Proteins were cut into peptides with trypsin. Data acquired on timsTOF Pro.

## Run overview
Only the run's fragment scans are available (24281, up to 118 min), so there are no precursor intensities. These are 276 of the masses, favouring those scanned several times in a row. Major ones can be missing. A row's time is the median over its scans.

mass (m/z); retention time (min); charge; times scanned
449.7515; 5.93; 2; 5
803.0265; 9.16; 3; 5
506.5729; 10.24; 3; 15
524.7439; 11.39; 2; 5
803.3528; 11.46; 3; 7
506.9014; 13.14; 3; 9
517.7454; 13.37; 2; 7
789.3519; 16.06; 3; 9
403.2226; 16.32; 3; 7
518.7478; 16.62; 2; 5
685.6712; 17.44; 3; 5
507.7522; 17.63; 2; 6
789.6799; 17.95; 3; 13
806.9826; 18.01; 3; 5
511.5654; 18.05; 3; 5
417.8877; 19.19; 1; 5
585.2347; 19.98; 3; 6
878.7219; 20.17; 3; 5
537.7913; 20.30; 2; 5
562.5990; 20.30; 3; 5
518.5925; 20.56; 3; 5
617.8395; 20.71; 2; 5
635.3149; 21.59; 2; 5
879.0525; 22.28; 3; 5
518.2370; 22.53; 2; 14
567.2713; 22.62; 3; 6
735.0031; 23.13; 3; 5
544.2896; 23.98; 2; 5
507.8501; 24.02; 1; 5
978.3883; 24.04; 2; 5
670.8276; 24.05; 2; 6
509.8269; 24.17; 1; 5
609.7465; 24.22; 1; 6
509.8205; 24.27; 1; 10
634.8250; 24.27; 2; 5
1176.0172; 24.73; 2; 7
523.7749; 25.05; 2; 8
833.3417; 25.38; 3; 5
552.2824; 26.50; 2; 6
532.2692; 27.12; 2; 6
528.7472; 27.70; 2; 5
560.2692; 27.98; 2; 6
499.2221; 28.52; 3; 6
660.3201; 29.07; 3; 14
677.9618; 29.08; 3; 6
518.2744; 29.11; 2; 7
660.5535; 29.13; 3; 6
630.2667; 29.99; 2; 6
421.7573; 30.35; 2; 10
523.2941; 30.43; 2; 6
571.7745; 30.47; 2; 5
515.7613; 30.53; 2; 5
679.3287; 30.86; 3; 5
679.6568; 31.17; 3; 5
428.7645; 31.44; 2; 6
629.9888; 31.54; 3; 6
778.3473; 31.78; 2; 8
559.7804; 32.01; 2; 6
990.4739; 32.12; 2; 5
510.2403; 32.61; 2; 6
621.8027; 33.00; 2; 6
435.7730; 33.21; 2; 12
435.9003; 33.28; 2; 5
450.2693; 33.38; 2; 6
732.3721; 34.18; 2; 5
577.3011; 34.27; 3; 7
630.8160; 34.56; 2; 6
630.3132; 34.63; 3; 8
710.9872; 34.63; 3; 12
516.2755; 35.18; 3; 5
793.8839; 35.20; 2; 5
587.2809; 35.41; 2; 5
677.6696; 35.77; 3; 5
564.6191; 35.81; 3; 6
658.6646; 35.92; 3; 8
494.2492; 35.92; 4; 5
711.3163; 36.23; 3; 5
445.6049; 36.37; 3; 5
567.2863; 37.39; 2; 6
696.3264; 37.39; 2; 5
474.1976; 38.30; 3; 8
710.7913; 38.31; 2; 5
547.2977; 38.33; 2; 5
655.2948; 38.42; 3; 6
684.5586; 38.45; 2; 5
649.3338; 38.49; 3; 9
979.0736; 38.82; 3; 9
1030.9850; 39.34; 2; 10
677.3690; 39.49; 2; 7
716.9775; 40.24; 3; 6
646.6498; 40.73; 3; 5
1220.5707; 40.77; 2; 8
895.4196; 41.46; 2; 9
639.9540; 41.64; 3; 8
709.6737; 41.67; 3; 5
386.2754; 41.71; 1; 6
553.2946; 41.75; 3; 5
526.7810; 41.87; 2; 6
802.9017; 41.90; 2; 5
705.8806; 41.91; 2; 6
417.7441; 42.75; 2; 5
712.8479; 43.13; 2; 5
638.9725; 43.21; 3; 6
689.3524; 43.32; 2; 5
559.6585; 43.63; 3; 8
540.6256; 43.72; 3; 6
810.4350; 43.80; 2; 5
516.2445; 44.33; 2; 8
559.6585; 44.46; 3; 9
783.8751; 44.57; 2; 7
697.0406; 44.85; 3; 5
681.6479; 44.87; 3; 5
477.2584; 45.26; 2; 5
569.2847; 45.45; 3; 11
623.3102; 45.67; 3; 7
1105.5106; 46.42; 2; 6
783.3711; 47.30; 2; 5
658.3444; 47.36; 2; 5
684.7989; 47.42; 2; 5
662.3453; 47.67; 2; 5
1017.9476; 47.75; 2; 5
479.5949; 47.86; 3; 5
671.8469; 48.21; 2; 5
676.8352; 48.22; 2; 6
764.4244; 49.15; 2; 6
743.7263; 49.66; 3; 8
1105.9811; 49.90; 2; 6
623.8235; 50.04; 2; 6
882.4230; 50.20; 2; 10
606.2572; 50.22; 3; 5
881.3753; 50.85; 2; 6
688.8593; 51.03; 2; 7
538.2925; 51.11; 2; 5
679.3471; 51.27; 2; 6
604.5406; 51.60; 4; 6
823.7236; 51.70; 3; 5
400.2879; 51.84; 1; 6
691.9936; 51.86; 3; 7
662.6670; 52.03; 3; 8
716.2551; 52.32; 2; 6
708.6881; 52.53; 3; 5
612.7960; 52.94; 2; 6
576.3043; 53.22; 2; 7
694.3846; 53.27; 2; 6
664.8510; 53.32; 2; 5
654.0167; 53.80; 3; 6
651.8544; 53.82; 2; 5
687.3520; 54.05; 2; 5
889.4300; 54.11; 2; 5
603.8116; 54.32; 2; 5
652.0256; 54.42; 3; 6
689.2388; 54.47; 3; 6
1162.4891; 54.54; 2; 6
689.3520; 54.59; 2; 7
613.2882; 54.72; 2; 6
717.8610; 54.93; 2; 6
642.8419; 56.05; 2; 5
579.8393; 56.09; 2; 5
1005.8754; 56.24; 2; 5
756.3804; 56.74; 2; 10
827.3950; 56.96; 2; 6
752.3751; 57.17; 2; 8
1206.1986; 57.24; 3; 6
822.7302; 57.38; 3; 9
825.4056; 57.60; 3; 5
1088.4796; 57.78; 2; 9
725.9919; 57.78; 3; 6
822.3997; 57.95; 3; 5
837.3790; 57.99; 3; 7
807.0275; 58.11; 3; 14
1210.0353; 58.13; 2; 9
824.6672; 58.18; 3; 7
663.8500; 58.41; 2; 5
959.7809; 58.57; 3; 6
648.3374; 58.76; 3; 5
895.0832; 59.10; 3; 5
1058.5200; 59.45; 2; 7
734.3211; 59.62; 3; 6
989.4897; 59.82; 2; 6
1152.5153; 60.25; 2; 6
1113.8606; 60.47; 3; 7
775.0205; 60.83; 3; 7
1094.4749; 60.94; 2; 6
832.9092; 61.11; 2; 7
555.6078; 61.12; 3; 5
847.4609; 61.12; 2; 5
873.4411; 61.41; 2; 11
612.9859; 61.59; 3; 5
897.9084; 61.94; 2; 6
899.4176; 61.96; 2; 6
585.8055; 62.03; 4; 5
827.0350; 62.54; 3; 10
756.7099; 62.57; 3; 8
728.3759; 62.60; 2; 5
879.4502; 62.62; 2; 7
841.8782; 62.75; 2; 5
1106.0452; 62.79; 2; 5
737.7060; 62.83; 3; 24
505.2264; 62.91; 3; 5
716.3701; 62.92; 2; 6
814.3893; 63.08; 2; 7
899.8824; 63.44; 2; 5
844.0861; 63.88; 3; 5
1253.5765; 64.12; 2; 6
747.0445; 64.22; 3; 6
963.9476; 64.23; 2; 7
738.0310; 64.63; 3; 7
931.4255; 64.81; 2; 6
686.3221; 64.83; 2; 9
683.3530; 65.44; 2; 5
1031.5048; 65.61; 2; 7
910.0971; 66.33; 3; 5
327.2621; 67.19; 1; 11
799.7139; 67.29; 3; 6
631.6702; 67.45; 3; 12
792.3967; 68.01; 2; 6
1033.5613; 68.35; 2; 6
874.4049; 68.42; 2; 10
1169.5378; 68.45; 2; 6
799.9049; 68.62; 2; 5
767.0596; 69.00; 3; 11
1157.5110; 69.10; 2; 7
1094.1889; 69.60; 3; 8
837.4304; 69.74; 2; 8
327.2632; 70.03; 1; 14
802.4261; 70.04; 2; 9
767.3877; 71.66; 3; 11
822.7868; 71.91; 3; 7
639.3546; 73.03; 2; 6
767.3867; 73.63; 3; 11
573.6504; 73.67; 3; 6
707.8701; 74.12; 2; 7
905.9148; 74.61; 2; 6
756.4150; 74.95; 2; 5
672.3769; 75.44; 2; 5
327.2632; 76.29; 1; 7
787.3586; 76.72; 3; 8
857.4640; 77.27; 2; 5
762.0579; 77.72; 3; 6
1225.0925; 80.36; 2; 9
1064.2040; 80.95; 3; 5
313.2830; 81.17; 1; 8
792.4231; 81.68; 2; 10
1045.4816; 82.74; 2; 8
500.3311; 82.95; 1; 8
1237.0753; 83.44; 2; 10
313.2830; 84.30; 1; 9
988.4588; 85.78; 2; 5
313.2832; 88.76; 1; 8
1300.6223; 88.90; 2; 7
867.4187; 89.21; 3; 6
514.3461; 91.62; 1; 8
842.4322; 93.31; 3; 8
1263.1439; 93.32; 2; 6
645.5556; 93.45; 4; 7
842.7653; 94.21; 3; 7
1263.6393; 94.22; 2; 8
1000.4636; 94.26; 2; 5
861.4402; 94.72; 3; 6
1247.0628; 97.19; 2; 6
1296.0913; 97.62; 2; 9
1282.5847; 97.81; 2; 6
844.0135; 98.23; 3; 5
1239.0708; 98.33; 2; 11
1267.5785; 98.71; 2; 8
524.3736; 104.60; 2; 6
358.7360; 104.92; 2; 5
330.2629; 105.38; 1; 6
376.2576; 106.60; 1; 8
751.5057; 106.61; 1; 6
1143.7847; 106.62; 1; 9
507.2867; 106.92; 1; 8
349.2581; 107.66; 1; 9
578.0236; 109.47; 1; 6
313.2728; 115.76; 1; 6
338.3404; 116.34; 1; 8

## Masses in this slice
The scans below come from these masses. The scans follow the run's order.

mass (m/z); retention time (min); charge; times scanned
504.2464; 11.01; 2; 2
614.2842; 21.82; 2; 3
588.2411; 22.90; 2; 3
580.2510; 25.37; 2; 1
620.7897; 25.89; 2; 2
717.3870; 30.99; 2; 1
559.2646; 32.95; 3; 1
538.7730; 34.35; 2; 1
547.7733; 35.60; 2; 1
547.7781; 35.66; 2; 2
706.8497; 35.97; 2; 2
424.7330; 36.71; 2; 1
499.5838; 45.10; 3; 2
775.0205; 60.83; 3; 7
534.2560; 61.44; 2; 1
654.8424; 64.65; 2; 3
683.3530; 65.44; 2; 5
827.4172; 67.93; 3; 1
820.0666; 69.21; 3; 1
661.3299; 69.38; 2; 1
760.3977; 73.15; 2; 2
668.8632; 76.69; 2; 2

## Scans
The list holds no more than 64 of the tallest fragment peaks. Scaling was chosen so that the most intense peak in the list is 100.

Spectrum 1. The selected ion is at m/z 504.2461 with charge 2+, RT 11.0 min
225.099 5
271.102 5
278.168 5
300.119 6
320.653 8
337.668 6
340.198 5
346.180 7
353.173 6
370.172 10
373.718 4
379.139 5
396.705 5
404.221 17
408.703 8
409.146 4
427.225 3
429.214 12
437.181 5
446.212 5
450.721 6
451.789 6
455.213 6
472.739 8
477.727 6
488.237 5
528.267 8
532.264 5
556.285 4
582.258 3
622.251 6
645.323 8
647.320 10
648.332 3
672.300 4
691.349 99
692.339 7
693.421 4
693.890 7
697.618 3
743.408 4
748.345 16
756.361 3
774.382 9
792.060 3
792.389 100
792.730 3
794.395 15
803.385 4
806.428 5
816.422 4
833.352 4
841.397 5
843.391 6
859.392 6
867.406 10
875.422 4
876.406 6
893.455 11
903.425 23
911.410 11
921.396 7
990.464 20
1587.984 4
Fragment assignments:
* 404.221 = y3 +QTR
* 691.349 = y5 +WT
* 346.180 = y5²⁺
* 792.389 = y6 +T
* 396.705 = y6²⁺
* 893.455 = y7 +T
* 488.237 = y4-NH3
* 337.668 = y5-NH3²⁺
* 774.382 = y6-H2O
* 875.422 = y7-H2O
* 876.406 = y7-NH3
* 300.119 = b3-NH3
Assignment: NTTWTQTR (85%) / none of these (15%)

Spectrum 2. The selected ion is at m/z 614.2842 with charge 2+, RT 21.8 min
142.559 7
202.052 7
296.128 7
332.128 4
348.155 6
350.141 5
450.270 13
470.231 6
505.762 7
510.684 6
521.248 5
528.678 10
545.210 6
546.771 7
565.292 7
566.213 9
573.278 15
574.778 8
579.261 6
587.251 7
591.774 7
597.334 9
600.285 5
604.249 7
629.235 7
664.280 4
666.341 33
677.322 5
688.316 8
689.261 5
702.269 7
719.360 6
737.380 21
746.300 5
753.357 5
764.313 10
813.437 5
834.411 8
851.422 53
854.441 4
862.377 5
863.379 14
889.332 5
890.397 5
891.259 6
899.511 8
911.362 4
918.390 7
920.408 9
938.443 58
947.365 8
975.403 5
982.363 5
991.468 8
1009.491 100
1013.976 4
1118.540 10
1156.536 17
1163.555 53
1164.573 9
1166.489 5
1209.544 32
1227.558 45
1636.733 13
Fragment assignments:
* 450.270 = y4
* 565.292 = y5 +D
* 666.341 = y6 +T
* 737.380 = y7 +A
* 851.422 = y8 +N
* 938.443 = y9 +S
* 1009.491 = y10 +A
* 1156.536 = y11 +M[+15.9949]
* 719.360 = y7-H2O
* 991.468 = y10-H2O
* 918.390 = b10-CH4SO
* 1227.558 = prec
Assignment: AM[+15.9949]ASNATDGFVK (99%)

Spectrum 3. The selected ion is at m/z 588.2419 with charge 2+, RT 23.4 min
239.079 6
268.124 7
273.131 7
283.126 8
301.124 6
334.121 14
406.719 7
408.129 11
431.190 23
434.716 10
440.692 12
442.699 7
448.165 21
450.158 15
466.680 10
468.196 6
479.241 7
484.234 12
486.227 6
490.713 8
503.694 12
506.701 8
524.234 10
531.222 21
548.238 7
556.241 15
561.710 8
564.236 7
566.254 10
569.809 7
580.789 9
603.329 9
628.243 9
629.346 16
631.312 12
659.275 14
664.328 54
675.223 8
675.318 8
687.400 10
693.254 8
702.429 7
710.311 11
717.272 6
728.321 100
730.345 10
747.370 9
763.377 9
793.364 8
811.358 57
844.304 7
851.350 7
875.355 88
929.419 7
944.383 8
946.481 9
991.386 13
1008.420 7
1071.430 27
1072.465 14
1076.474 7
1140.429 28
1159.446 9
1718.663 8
Fragment assignments:
* 484.234 = y4
* 728.321 = y6 +PM[+15.9949]
* 875.355 = y7 +M[+15.9949]
* 531.222 = y8²⁺ +W
* 301.124 = b2 +NW
* 448.165 = b3 +M[+15.9949]
* 664.328 = y6-CH4SO
* 710.311 = y6-H2O
* 811.358 = y7-CH4SO
* 675.223 = b5-NH3
* 273.131 = a2
* 556.241 = prec-CH4SO²⁺
Assignment: NWM[+15.9949]PM[+15.9949]SYSK (99%)

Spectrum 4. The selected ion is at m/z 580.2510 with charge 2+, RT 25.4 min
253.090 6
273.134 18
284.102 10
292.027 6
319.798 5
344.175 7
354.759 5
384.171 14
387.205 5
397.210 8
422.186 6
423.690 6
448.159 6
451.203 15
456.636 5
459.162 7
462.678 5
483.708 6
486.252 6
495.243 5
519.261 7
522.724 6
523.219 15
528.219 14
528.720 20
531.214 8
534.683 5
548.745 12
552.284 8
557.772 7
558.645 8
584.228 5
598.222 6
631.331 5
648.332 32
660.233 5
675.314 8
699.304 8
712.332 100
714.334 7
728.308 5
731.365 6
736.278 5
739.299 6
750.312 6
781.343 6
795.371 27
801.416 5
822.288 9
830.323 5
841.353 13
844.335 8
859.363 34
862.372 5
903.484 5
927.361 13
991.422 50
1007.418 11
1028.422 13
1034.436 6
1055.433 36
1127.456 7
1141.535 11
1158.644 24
Against scan 3, the neutral mass is about 15.98 Da lighter. Shared peaks include that scan's b3. Shifted by that mass, divided by the ion's charge: scan 3's y6 to 712.332, y7 to 859.363, y8²⁺ to 523.219.
Fragment assignments:
* 397.210 = y3 +YSK
* 712.332 = y6 +PMS
* 859.363 = y7 +M[+15.9949]
* 523.219 = y8²⁺ +W
* 448.159 = b3 +NWM[+15.9949]
* 841.353 = y7-H2O
* 1028.422 = y8-NH3
* 284.102 = b2-NH3
* 273.134 = a2
Assignment: NWM[+15.9949]PMSYSK (95%)

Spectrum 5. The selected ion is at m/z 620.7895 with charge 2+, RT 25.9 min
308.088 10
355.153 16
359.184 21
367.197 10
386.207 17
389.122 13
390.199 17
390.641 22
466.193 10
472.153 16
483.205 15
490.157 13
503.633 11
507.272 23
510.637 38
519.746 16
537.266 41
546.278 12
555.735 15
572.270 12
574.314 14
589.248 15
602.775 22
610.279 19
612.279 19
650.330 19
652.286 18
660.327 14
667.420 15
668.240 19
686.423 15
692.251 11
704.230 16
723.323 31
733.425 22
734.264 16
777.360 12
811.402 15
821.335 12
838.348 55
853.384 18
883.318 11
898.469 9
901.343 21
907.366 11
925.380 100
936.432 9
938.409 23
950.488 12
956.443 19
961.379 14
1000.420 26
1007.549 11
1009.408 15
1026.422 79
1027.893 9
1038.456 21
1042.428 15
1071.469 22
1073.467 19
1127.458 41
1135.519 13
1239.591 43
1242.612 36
Fragment assignments:
* 537.266 = y4
* 652.286 = y5 +D
* 723.323 = y6 +A
* 838.348 = y7 +D
* 925.380 = y8 +S
* 1026.422 = y9 +T
* 907.366 = y8-H2O
* 1009.408 = y9-NH3
Assignment: LTTSDADFDQK (99%)

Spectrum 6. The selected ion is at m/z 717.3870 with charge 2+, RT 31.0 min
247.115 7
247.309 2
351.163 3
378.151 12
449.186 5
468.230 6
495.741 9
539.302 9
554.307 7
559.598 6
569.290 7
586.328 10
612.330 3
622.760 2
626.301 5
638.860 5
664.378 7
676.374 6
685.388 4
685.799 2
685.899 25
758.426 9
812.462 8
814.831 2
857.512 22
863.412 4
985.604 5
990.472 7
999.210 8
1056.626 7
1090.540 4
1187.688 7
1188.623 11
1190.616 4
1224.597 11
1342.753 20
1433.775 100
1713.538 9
Fragment assignments:
* 758.426 = y7
* 857.512 = y8 +V
* 985.604 = y9 +K
* 1056.626 = y10 +A
* 1187.688 = y11 +M
* 247.115 = b2 +M[+15.9949]V
* 378.151 = b3 +M
* 449.186 = b4 +A
* 990.472 = b9
* 495.741 = b9²⁺
* 1188.623 = b11 +VV
Assignment: M[+15.9949]VMAKVGQEVVVK (99%)

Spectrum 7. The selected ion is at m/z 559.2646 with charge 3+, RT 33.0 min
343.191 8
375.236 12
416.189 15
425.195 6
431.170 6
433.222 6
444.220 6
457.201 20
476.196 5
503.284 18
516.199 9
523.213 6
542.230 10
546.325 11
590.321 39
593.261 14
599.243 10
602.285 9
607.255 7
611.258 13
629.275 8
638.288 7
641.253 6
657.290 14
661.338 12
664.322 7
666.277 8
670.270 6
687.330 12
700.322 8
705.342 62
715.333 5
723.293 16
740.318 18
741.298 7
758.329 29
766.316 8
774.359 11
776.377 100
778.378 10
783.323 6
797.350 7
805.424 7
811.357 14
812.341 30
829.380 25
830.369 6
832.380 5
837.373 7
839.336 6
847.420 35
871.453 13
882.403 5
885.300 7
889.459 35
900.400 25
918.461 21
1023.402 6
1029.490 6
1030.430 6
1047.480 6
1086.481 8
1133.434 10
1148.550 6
Fragment assignments:
* 375.236 = y3 +SIR
* 503.284 = y4 +Q
* 590.321 = y5 +S
* 705.342 = y6 +D
* 776.377 = y7 +A
* 847.420 = y8 +A
* 918.461 = y9 +A
* 1047.480 = y10 +E
* 1148.550 = y11 +T
* 457.201 = b5
* 629.275 = b7 +AT
* 758.329 = b8 +E
* 829.380 = b9 +A
* 900.400 = b10 +A
* 1086.481 = b12 +AD
* 687.330 = y6-H2O
* 1029.490 = y10-H2O
* 740.318 = b8-H2O
* 741.298 = b8-NH3
* 811.357 = b9-H2O
* 812.341 = b9-NH3
* 882.403 = b10-H2O
Assignment: GGVNEATEAAADSQSIR (99%)

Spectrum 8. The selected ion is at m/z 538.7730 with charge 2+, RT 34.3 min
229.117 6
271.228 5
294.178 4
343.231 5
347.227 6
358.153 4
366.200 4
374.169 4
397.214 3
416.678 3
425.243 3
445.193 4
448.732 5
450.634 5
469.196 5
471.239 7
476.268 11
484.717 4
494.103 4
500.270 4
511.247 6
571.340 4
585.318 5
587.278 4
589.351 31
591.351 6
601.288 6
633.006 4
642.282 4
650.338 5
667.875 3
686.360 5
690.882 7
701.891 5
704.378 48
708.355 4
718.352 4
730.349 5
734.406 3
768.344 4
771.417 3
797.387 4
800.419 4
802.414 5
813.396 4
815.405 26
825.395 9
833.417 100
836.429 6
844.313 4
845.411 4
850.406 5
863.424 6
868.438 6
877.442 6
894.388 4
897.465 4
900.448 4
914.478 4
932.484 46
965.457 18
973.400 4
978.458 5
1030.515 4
Fragment assignments:
* 347.227 = y3 +LSK
* 476.268 = y4 +E
* 589.351 = y5 +L
* 704.378 = y6 +D
* 833.417 = y7 +E
* 932.484 = y8 +V
* 571.340 = y5-H2O
* 686.360 = y6-H2O
* 815.405 = y7-H2O
* 914.478 = y8-H2O
* 825.395 = b8-H2O
* 229.117 = internal VE
* 471.239 = internal DLEL
Assignment: GSVEDLELSK (99%)

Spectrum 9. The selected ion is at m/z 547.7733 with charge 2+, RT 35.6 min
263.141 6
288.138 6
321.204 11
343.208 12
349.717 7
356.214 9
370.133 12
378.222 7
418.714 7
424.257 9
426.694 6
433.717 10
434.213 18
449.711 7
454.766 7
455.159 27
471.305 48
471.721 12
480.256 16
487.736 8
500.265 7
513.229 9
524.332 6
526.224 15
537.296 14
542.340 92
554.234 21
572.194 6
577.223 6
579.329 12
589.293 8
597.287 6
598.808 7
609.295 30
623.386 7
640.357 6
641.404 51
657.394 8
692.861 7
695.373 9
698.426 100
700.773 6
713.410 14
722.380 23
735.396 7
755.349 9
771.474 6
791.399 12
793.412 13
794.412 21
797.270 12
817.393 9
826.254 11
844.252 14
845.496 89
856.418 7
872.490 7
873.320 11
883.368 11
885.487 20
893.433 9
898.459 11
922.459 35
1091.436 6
Fragment assignments:
* 609.295 = y5
* 722.380 = y6 +I
* 793.412 = y7 +A
* 922.459 = y8 +E
* 791.399 = b8
Assignment: TAEAISAFER (90%)

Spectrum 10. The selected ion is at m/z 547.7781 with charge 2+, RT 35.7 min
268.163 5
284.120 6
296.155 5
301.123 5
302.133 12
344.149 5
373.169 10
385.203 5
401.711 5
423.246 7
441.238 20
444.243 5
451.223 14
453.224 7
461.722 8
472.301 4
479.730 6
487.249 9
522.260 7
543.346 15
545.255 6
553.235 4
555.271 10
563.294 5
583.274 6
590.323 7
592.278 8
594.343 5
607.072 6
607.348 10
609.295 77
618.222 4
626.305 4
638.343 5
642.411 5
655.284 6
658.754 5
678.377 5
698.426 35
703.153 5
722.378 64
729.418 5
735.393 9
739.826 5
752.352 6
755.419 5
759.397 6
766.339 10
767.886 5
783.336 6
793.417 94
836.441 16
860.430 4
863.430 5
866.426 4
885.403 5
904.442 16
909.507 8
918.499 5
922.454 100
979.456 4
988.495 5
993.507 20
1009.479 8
The same precursor as scan 9 and at about the same time. Shared peaks include scan 9's y5, y6, y7 and y8.
Fragment assignments:
* 451.223 = y3 +FER
* 522.260 = y4 +A
* 609.295 = y5 +S
* 722.378 = y6 +I
* 793.417 = y7 +A
* 922.454 = y8 +E
* 993.507 = y9 +A
* 302.133 = b3 +TAE
* 373.169 = b4 +A
* 592.278 = y5-NH3
* 904.442 = y8-H2O
* 453.224 = y8-NH3²⁺
* 284.120 = b3-H2O
* 555.271 = b6-H2O
* 626.305 = b7-H2O
* 385.203 = internal AEAI
Assignment: TAEAISAFER (99%)

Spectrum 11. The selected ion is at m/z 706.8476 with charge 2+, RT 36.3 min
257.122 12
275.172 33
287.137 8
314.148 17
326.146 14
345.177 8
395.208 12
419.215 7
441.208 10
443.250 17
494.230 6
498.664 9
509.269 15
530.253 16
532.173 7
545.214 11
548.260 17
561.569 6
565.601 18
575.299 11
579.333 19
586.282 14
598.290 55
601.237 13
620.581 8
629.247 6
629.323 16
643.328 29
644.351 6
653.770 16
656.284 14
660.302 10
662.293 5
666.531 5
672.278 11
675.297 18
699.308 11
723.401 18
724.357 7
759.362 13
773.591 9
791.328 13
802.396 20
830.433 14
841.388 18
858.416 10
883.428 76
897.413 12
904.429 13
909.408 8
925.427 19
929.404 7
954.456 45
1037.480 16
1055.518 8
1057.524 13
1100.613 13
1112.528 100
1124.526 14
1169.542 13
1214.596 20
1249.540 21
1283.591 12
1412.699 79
Fragment assignments:
* 275.172 = y2 +QK
* 509.269 = y4 +FS
* 723.401 = y6 +TL
* 883.428 = y7 +C[+57.0215]
* 954.456 = y8 +A
* 1055.518 = y9 +T
* 1112.528 = y10 +G
* 530.253 = b7
* 791.328 = b9 +C[+57.0215]T
* 904.429 = b10 +L
* 345.177 = y3-NH3
* 548.260 = y10-NH3²⁺
* 598.290 = y11-H2O²⁺
* 441.208 = b6-H2O
* 672.278 = b8-H2O
* 1249.540 = b13-NH3
Assignment: AGATGTAC[+57.0215]TLFSQK (99%)

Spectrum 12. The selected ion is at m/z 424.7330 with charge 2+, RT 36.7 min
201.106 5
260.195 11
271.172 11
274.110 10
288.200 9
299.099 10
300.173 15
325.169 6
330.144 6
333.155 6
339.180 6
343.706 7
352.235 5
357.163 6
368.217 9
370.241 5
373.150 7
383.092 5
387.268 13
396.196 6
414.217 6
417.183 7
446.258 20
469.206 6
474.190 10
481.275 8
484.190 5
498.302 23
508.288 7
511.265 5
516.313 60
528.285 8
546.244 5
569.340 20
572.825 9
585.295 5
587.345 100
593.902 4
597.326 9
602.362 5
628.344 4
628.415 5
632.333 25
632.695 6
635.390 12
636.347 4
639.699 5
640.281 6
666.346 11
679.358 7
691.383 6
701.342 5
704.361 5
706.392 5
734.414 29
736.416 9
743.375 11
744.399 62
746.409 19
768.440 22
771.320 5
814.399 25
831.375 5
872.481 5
Fragment assignments:
* 288.200 = y2 +LR
* 387.268 = y3 +V
* 516.313 = y4 +E
* 587.345 = y5 +A
* 734.414 = y6 +F
* 333.155 = b3 +NFA
* 271.172 = y2-NH3
* 370.241 = y3-NH3
* 498.302 = y4-H2O
* 569.340 = y5-H2O
Assignment: NFAEVLR (99%)

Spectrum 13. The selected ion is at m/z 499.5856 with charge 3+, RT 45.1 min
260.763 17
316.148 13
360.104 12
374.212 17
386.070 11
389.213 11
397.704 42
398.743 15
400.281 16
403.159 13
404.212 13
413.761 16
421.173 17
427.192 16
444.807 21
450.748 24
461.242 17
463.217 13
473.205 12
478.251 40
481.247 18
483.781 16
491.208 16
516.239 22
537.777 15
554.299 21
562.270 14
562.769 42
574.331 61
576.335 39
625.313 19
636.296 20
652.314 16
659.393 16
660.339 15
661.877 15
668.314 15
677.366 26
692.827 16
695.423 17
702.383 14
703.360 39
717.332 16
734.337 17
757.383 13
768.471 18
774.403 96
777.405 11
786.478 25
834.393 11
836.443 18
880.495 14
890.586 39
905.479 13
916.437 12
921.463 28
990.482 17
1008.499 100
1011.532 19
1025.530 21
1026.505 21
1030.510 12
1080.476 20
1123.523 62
Fragment assignments:
* 389.213 = y3 +VDR
* 574.331 = y5 +GK
* 703.360 = y6 +E
* 774.403 = y7 +A
* 921.463 = y8 +F
* 461.242 = y8²⁺
* 1008.499 = y9 +S
* 1123.523 = y10 +D
* 562.270 = y10²⁺
* 374.212 = b3 +LM[+15.9949]L
* 757.383 = y7-NH3
* 990.482 = y9-H2O
* 916.437 = b9-CH4SO
* 478.251 = prec-CH4SO³⁺
* 316.148 = internal LDS
* 463.217 = internal LDSF
Assignment: LM[+15.9949]LDSFAEGKVDR (99%)

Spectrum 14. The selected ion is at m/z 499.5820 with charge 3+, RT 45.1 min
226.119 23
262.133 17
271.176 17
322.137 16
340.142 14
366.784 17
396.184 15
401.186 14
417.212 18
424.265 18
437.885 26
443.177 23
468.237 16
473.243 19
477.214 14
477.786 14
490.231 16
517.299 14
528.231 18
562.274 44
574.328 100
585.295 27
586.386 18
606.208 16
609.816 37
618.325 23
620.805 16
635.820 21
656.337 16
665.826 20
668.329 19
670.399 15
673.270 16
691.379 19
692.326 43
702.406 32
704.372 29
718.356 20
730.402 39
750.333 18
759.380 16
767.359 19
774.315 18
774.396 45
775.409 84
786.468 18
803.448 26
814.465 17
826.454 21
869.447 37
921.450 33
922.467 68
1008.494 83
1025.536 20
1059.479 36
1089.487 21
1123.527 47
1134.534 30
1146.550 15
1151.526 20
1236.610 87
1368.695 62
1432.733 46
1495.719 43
The same precursor as scan 13 and at about the same time. Shared peaks include scan 13's y5, y7, y9, y10 and y10²⁺.
Fragment assignments:
* 517.299 = y4
* 574.328 = y5 +G
* 774.396 = y7 +AE
* 1008.494 = y9 +SF
* 1123.527 = y10 +D
* 562.274 = y10²⁺
* 1236.610 = y11 +L
* 692.326 = y12²⁺ +M[+15.9949]
* 609.816 = y11-H2O²⁺
Assignment: LM[+15.9949]LDSFAEGKVDR (99%)

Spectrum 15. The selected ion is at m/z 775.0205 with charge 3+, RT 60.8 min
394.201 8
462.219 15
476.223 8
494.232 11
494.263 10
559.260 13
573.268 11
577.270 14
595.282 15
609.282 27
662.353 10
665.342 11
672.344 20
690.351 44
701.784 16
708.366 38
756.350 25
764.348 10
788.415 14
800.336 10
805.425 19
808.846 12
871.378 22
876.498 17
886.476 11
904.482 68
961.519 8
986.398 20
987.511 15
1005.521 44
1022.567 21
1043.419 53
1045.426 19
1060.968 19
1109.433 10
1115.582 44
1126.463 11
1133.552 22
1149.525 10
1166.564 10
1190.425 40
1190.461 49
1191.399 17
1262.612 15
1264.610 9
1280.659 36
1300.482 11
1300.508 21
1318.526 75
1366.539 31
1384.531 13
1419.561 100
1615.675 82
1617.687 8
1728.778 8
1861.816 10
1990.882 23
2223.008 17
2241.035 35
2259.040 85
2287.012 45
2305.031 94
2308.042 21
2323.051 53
Fragment assignments:
* 462.219 = y4
* 609.282 = y5 +F
* 756.350 = y6 +F
* 871.378 = y7 +D
* 986.398 = y8 +D
* 1043.419 = y9 +G
* 1190.461 = y10 +M[+15.9949]
* 1318.526 = y11 +Q
* 1419.561 = y12 +T
* 1615.675 = y14 +PV
* 1728.778 = y15 +I
* 494.232 = b4
* 595.282 = b5 +T
* 708.366 = b6 +I
* 805.425 = b7 +P
* 904.482 = b8 +V
* 1005.521 = b9 +T
* 1861.816 = b16
* 1990.882 = b17 +E
* 1126.463 = y10-CH4SO
* 1300.508 = y11-H2O
* 701.784 = y12-NH3²⁺
* 476.223 = b4-H2O
* 577.270 = b5-H2O
* 690.351 = b6-H2O
* 394.201 = b7-H2O²⁺
* 886.476 = b8-H2O
* 987.511 = b9-H2O
* 494.263 = b9-H2O²⁺
* 1115.582 = b10-H2O
* 1262.612 = b11-H2O
* 2323.051 = prec
* 573.268 = internal PVTQM[+15.9949]
Assignment: EQHVTIPVTQM[+15.9949]GDDFFEEGK (99%)

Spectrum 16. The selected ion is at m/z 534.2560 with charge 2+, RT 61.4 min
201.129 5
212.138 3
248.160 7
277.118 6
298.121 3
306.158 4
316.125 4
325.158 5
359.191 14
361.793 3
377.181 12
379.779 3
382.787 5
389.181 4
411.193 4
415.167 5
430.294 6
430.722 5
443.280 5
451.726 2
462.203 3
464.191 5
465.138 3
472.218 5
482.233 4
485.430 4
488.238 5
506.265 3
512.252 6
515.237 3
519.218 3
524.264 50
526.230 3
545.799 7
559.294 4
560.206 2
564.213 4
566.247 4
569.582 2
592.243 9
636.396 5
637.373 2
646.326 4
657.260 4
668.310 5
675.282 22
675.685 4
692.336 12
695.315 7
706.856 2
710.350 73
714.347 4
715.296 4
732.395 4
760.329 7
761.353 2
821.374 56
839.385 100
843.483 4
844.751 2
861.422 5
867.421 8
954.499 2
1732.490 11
Fragment assignments:
* 248.160 = y2 +TK
* 524.264 = y4 +FE
* 710.350 = y5 +W
* 839.385 = y6 +E
* 359.191 = y3-H2O
* 506.265 = y4-H2O
* 692.336 = y5-H2O
* 821.374 = y6-H2O
* 411.193 = y6-H2O²⁺
* 526.230 = b4-H2O
* 277.118 = internal FE
* 592.243 = internal EWFE
Assignment: DLEWFETK (98%)

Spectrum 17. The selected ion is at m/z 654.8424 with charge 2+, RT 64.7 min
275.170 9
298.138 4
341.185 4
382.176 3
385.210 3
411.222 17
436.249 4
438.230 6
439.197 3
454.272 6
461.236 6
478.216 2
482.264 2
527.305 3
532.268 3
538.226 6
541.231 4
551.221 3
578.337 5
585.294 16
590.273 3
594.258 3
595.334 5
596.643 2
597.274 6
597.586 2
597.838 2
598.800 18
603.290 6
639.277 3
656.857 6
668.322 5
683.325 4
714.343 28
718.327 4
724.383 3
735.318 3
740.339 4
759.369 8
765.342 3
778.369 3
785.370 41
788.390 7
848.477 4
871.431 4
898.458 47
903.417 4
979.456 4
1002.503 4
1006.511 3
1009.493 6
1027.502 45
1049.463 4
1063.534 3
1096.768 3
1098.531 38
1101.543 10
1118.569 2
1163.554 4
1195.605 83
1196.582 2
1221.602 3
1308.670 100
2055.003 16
Fragment assignments:
* 275.170 = y3 +GAK
* 438.230 = y4 +Y
* 585.294 = y5 +F
* 714.343 = y6 +E
* 785.370 = y7 +A
* 898.458 = y8 +L
* 1027.502 = y9 +E
* 1098.531 = y10 +A
* 1195.605 = y11 +P
* 411.222 = b4
* 595.334 = b6 +LA
* 724.383 = b7 +E
* 1009.493 = y9-H2O
* 1308.670 = prec
* 298.138 = internal PAE
* 439.197 = internal FYGA
* 461.236 = internal LAEF
Assignment: LPAELAEFYGAK (99%)

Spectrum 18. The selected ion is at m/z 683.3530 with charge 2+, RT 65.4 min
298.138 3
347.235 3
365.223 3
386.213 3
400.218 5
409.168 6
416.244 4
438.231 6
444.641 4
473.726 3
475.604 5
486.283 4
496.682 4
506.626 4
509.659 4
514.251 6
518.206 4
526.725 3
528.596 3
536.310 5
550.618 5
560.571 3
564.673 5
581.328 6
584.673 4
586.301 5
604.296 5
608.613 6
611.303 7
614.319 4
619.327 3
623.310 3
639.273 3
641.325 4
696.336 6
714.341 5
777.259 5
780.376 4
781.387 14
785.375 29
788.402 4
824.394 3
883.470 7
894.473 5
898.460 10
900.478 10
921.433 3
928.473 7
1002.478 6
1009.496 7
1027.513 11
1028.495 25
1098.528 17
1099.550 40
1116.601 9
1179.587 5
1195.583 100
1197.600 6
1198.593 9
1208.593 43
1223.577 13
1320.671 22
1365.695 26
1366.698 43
Against scan 17, the neutral mass is about 57.02 Da heavier. Shared peaks include scan 17's y4, y6, y7, y8, y9, y10 and y11.
Fragment assignments:
* 438.231 = y4
* 714.341 = y6 +EF
* 785.375 = y7 +A
* 898.460 = y8 +L
* 1027.513 = y9 +E
* 514.251 = y9²⁺
* 1098.528 = y10 +A
* 1195.583 = y11 +P
* 581.328 = b5
* 928.473 = b8 +AEF
* 696.336 = y6-H2O
* 1009.496 = y9-H2O
* 900.478 = a8
* 1365.695 = prec
* 298.138 = internal PAE
* 611.303 = internal PAELAE
* 1366.698 = prec iso1
Assignment: [+57.0215]-LPAELAEFYGAK (90%)

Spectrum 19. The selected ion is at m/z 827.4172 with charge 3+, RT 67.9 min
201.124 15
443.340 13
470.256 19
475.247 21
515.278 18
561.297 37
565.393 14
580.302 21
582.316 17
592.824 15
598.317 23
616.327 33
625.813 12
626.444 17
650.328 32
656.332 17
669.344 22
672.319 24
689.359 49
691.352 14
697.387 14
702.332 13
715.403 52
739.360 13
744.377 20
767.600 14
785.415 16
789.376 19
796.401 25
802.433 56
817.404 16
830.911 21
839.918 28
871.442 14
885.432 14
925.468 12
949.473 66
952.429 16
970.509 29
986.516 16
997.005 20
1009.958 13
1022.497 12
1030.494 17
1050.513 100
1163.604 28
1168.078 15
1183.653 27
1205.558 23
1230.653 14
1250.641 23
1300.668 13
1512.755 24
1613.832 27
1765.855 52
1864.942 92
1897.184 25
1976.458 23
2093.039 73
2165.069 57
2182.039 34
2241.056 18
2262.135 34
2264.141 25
Fragment assignments:
* 561.297 = y5
* 689.359 = y6 +Q
* 949.473 = y8 +M[+15.9949]L
* 475.247 = y8²⁺
* 1050.513 = y9 +T
* 1163.604 = y10 +L
* 582.316 = y10²⁺
* 1250.641 = y11 +S
* 625.813 = y11²⁺
* 796.401 = y14²⁺ +VNQ
* 839.918 = y15²⁺ +S
* 1765.855 = y16 +S
* 1864.942 = y17 +V
* 997.005 = y18²⁺ +Q
* 201.124 = b2 +SL
* 616.327 = b6
* 715.403 = b7 +V
* 802.433 = b8 +S
* 1230.653 = b12
* 672.319 = y6-NH3
* 830.911 = y15-H2O²⁺
* 2262.135 = y21-H2O
* 470.256 = b5-H2O
* 598.317 = b6-H2O
* 697.387 = b7-H2O
* 785.415 = b8-NH3
* 871.442 = b9-H2O
* 970.509 = b10-H2O
Assignment: SLVSTQVSSVNQSLTM[+15.9949]LQNQTAK (99%)

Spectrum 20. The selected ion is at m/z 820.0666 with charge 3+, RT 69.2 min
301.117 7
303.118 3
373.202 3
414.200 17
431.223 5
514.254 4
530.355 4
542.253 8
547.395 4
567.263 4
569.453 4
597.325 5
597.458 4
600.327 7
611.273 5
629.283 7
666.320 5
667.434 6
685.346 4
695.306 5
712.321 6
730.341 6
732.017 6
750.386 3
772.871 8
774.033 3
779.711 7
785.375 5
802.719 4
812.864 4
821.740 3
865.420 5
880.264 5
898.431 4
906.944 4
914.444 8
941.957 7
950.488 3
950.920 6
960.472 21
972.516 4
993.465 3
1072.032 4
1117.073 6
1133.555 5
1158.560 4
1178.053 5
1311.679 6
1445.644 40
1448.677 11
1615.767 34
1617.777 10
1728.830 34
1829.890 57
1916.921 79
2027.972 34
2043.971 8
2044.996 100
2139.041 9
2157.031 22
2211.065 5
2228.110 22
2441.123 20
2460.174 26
Fragment assignments:
* 597.325 = y5
* 1445.644 = y12
* 772.871 = y13²⁺ +V
* 1615.767 = y14 +A
* 1728.830 = y15 +L
* 1829.890 = y16 +T
* 1916.921 = y17 +S
* 2044.996 = y18 +Q
* 301.117 = b3 +NDA
* 414.200 = b4 +L
* 542.253 = b5 +Q
* 629.283 = b6 +S
* 730.341 = b7 +T
* 914.444 = b9 +LA
* 514.254 = y8-NH3²⁺
* 906.944 = y16-NH3²⁺
* 2027.972 = y18-NH3
* 2211.065 = y20-H2O
* 611.273 = b6-H2O
* 712.321 = b7-H2O
Assignment: NDALQSTLAVN[+0.9840]GQTFHYYSLSK (45%) / NDALQSTLAVNGQ[+0.9840]TFHYYSLSK (25%) / none of these (30%)
The fragments leave the site open.

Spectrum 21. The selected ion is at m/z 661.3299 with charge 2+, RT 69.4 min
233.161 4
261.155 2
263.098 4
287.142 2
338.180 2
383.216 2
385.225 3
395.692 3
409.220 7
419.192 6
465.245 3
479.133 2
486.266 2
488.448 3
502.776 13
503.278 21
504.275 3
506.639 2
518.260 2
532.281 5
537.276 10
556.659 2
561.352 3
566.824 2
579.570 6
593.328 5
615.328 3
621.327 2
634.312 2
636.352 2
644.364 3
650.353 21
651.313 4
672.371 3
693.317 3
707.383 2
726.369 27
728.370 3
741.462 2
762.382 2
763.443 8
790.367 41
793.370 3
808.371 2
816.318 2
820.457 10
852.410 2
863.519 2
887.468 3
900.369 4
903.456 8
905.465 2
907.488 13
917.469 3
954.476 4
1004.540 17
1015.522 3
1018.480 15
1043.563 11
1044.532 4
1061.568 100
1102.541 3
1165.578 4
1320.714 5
Fragment assignments:
* 693.317 = y5
* 790.367 = y6 +P
* 395.692 = y6²⁺
* 903.456 = y7 +L
* 1165.578 = y9 +FD
* 419.192 = b4
* 532.281 = b5 +L
* 1018.480 = b9
Assignment: GVFDLPEIM[+15.9949]ER (98%)

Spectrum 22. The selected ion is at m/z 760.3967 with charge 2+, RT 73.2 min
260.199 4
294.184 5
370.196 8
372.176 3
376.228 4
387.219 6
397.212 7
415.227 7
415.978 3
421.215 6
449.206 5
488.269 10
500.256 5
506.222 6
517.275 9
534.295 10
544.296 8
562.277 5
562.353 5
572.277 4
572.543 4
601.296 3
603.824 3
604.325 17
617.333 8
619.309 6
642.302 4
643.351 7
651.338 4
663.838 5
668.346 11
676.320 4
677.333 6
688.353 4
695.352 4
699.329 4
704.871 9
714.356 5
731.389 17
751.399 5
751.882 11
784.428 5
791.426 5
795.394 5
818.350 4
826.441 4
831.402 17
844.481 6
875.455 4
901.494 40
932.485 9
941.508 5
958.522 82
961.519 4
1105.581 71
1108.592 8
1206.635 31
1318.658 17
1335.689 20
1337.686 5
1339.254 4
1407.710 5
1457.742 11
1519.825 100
Fragment assignments:
* 260.199 = y2 +IK
* 731.389 = y6
* 844.481 = y7 +I
* 901.494 = y8 +G
* 958.522 = y9 +G
* 1105.581 = y10 +F
* 1206.635 = y11 +T
* 603.824 = y11²⁺
* 1335.689 = y12 +E
* 668.346 = y12²⁺
* 415.227 = b4
* 562.277 = b5 +F
* 619.309 = b6 +G
* 676.320 = b7 +G
* 714.356 = y6-NH3
* 941.508 = y9-NH3
* 544.296 = y10-H2O²⁺
* 1318.658 = y12-NH3
* 695.352 = y13-NH3²⁺
* 397.212 = b4-H2O
* 601.296 = b6-H2O
* 534.295 = a5
* 751.399 = prec-H2O²⁺
* 751.882 = prec-NH3²⁺
* 449.206 = internal AETF
Assignment: IAETFGGINLEDIK (99%)

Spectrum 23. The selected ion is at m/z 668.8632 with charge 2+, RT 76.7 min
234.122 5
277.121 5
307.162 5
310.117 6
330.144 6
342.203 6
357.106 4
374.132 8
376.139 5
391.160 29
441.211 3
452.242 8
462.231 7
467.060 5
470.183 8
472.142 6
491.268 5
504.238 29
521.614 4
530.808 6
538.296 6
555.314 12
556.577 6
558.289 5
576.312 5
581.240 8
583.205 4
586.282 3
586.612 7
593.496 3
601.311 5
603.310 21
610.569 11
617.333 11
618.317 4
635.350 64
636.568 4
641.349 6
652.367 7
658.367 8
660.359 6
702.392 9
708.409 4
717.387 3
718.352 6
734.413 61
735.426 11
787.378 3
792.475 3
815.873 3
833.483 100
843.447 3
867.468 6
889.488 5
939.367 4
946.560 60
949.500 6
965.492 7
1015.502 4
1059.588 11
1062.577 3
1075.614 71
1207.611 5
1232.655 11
Fragment assignments: none
Assignment: no reliable match

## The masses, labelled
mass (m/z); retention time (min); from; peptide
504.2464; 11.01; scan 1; NTTWTQTR
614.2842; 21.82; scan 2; AM[+15.9949]ASNATDGFVK
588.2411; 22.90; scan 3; NWM[+15.9949]PM[+15.9949]SYSK
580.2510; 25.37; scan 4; NWM[+15.9949]PMSYSK
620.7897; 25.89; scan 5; LTTSDADFDQK
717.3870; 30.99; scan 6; M[+15.9949]VMAKVGQEVVVK
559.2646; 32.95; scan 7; GGVNEATEAAADSQSIR
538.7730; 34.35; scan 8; GSVEDLELSK
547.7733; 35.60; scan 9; TAEAISAFER
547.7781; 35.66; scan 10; TAEAISAFER
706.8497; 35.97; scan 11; AGATGTAC[+57.0215]TLFSQK
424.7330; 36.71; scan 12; NFAEVLR
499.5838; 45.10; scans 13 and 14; LM[+15.9949]LDSFAEGKVDR
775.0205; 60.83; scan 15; EQHVTIPVTQM[+15.9949]GDDFFEEGK
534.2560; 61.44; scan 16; DLEWFETK
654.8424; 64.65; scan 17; LPAELAEFYGAK
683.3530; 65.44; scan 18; [+57.0215]-LPAELAEFYGAK
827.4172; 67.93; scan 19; SLVSTQVSSVNQSLTM[+15.9949]LQNQTAK
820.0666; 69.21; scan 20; NDALQSTLAVN[+0.9840]GQTFHYYSLSK (only a guess)
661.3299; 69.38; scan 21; GVFDLPEIM[+15.9949]ER
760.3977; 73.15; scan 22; IAETFGGINLEDIK
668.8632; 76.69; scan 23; unknown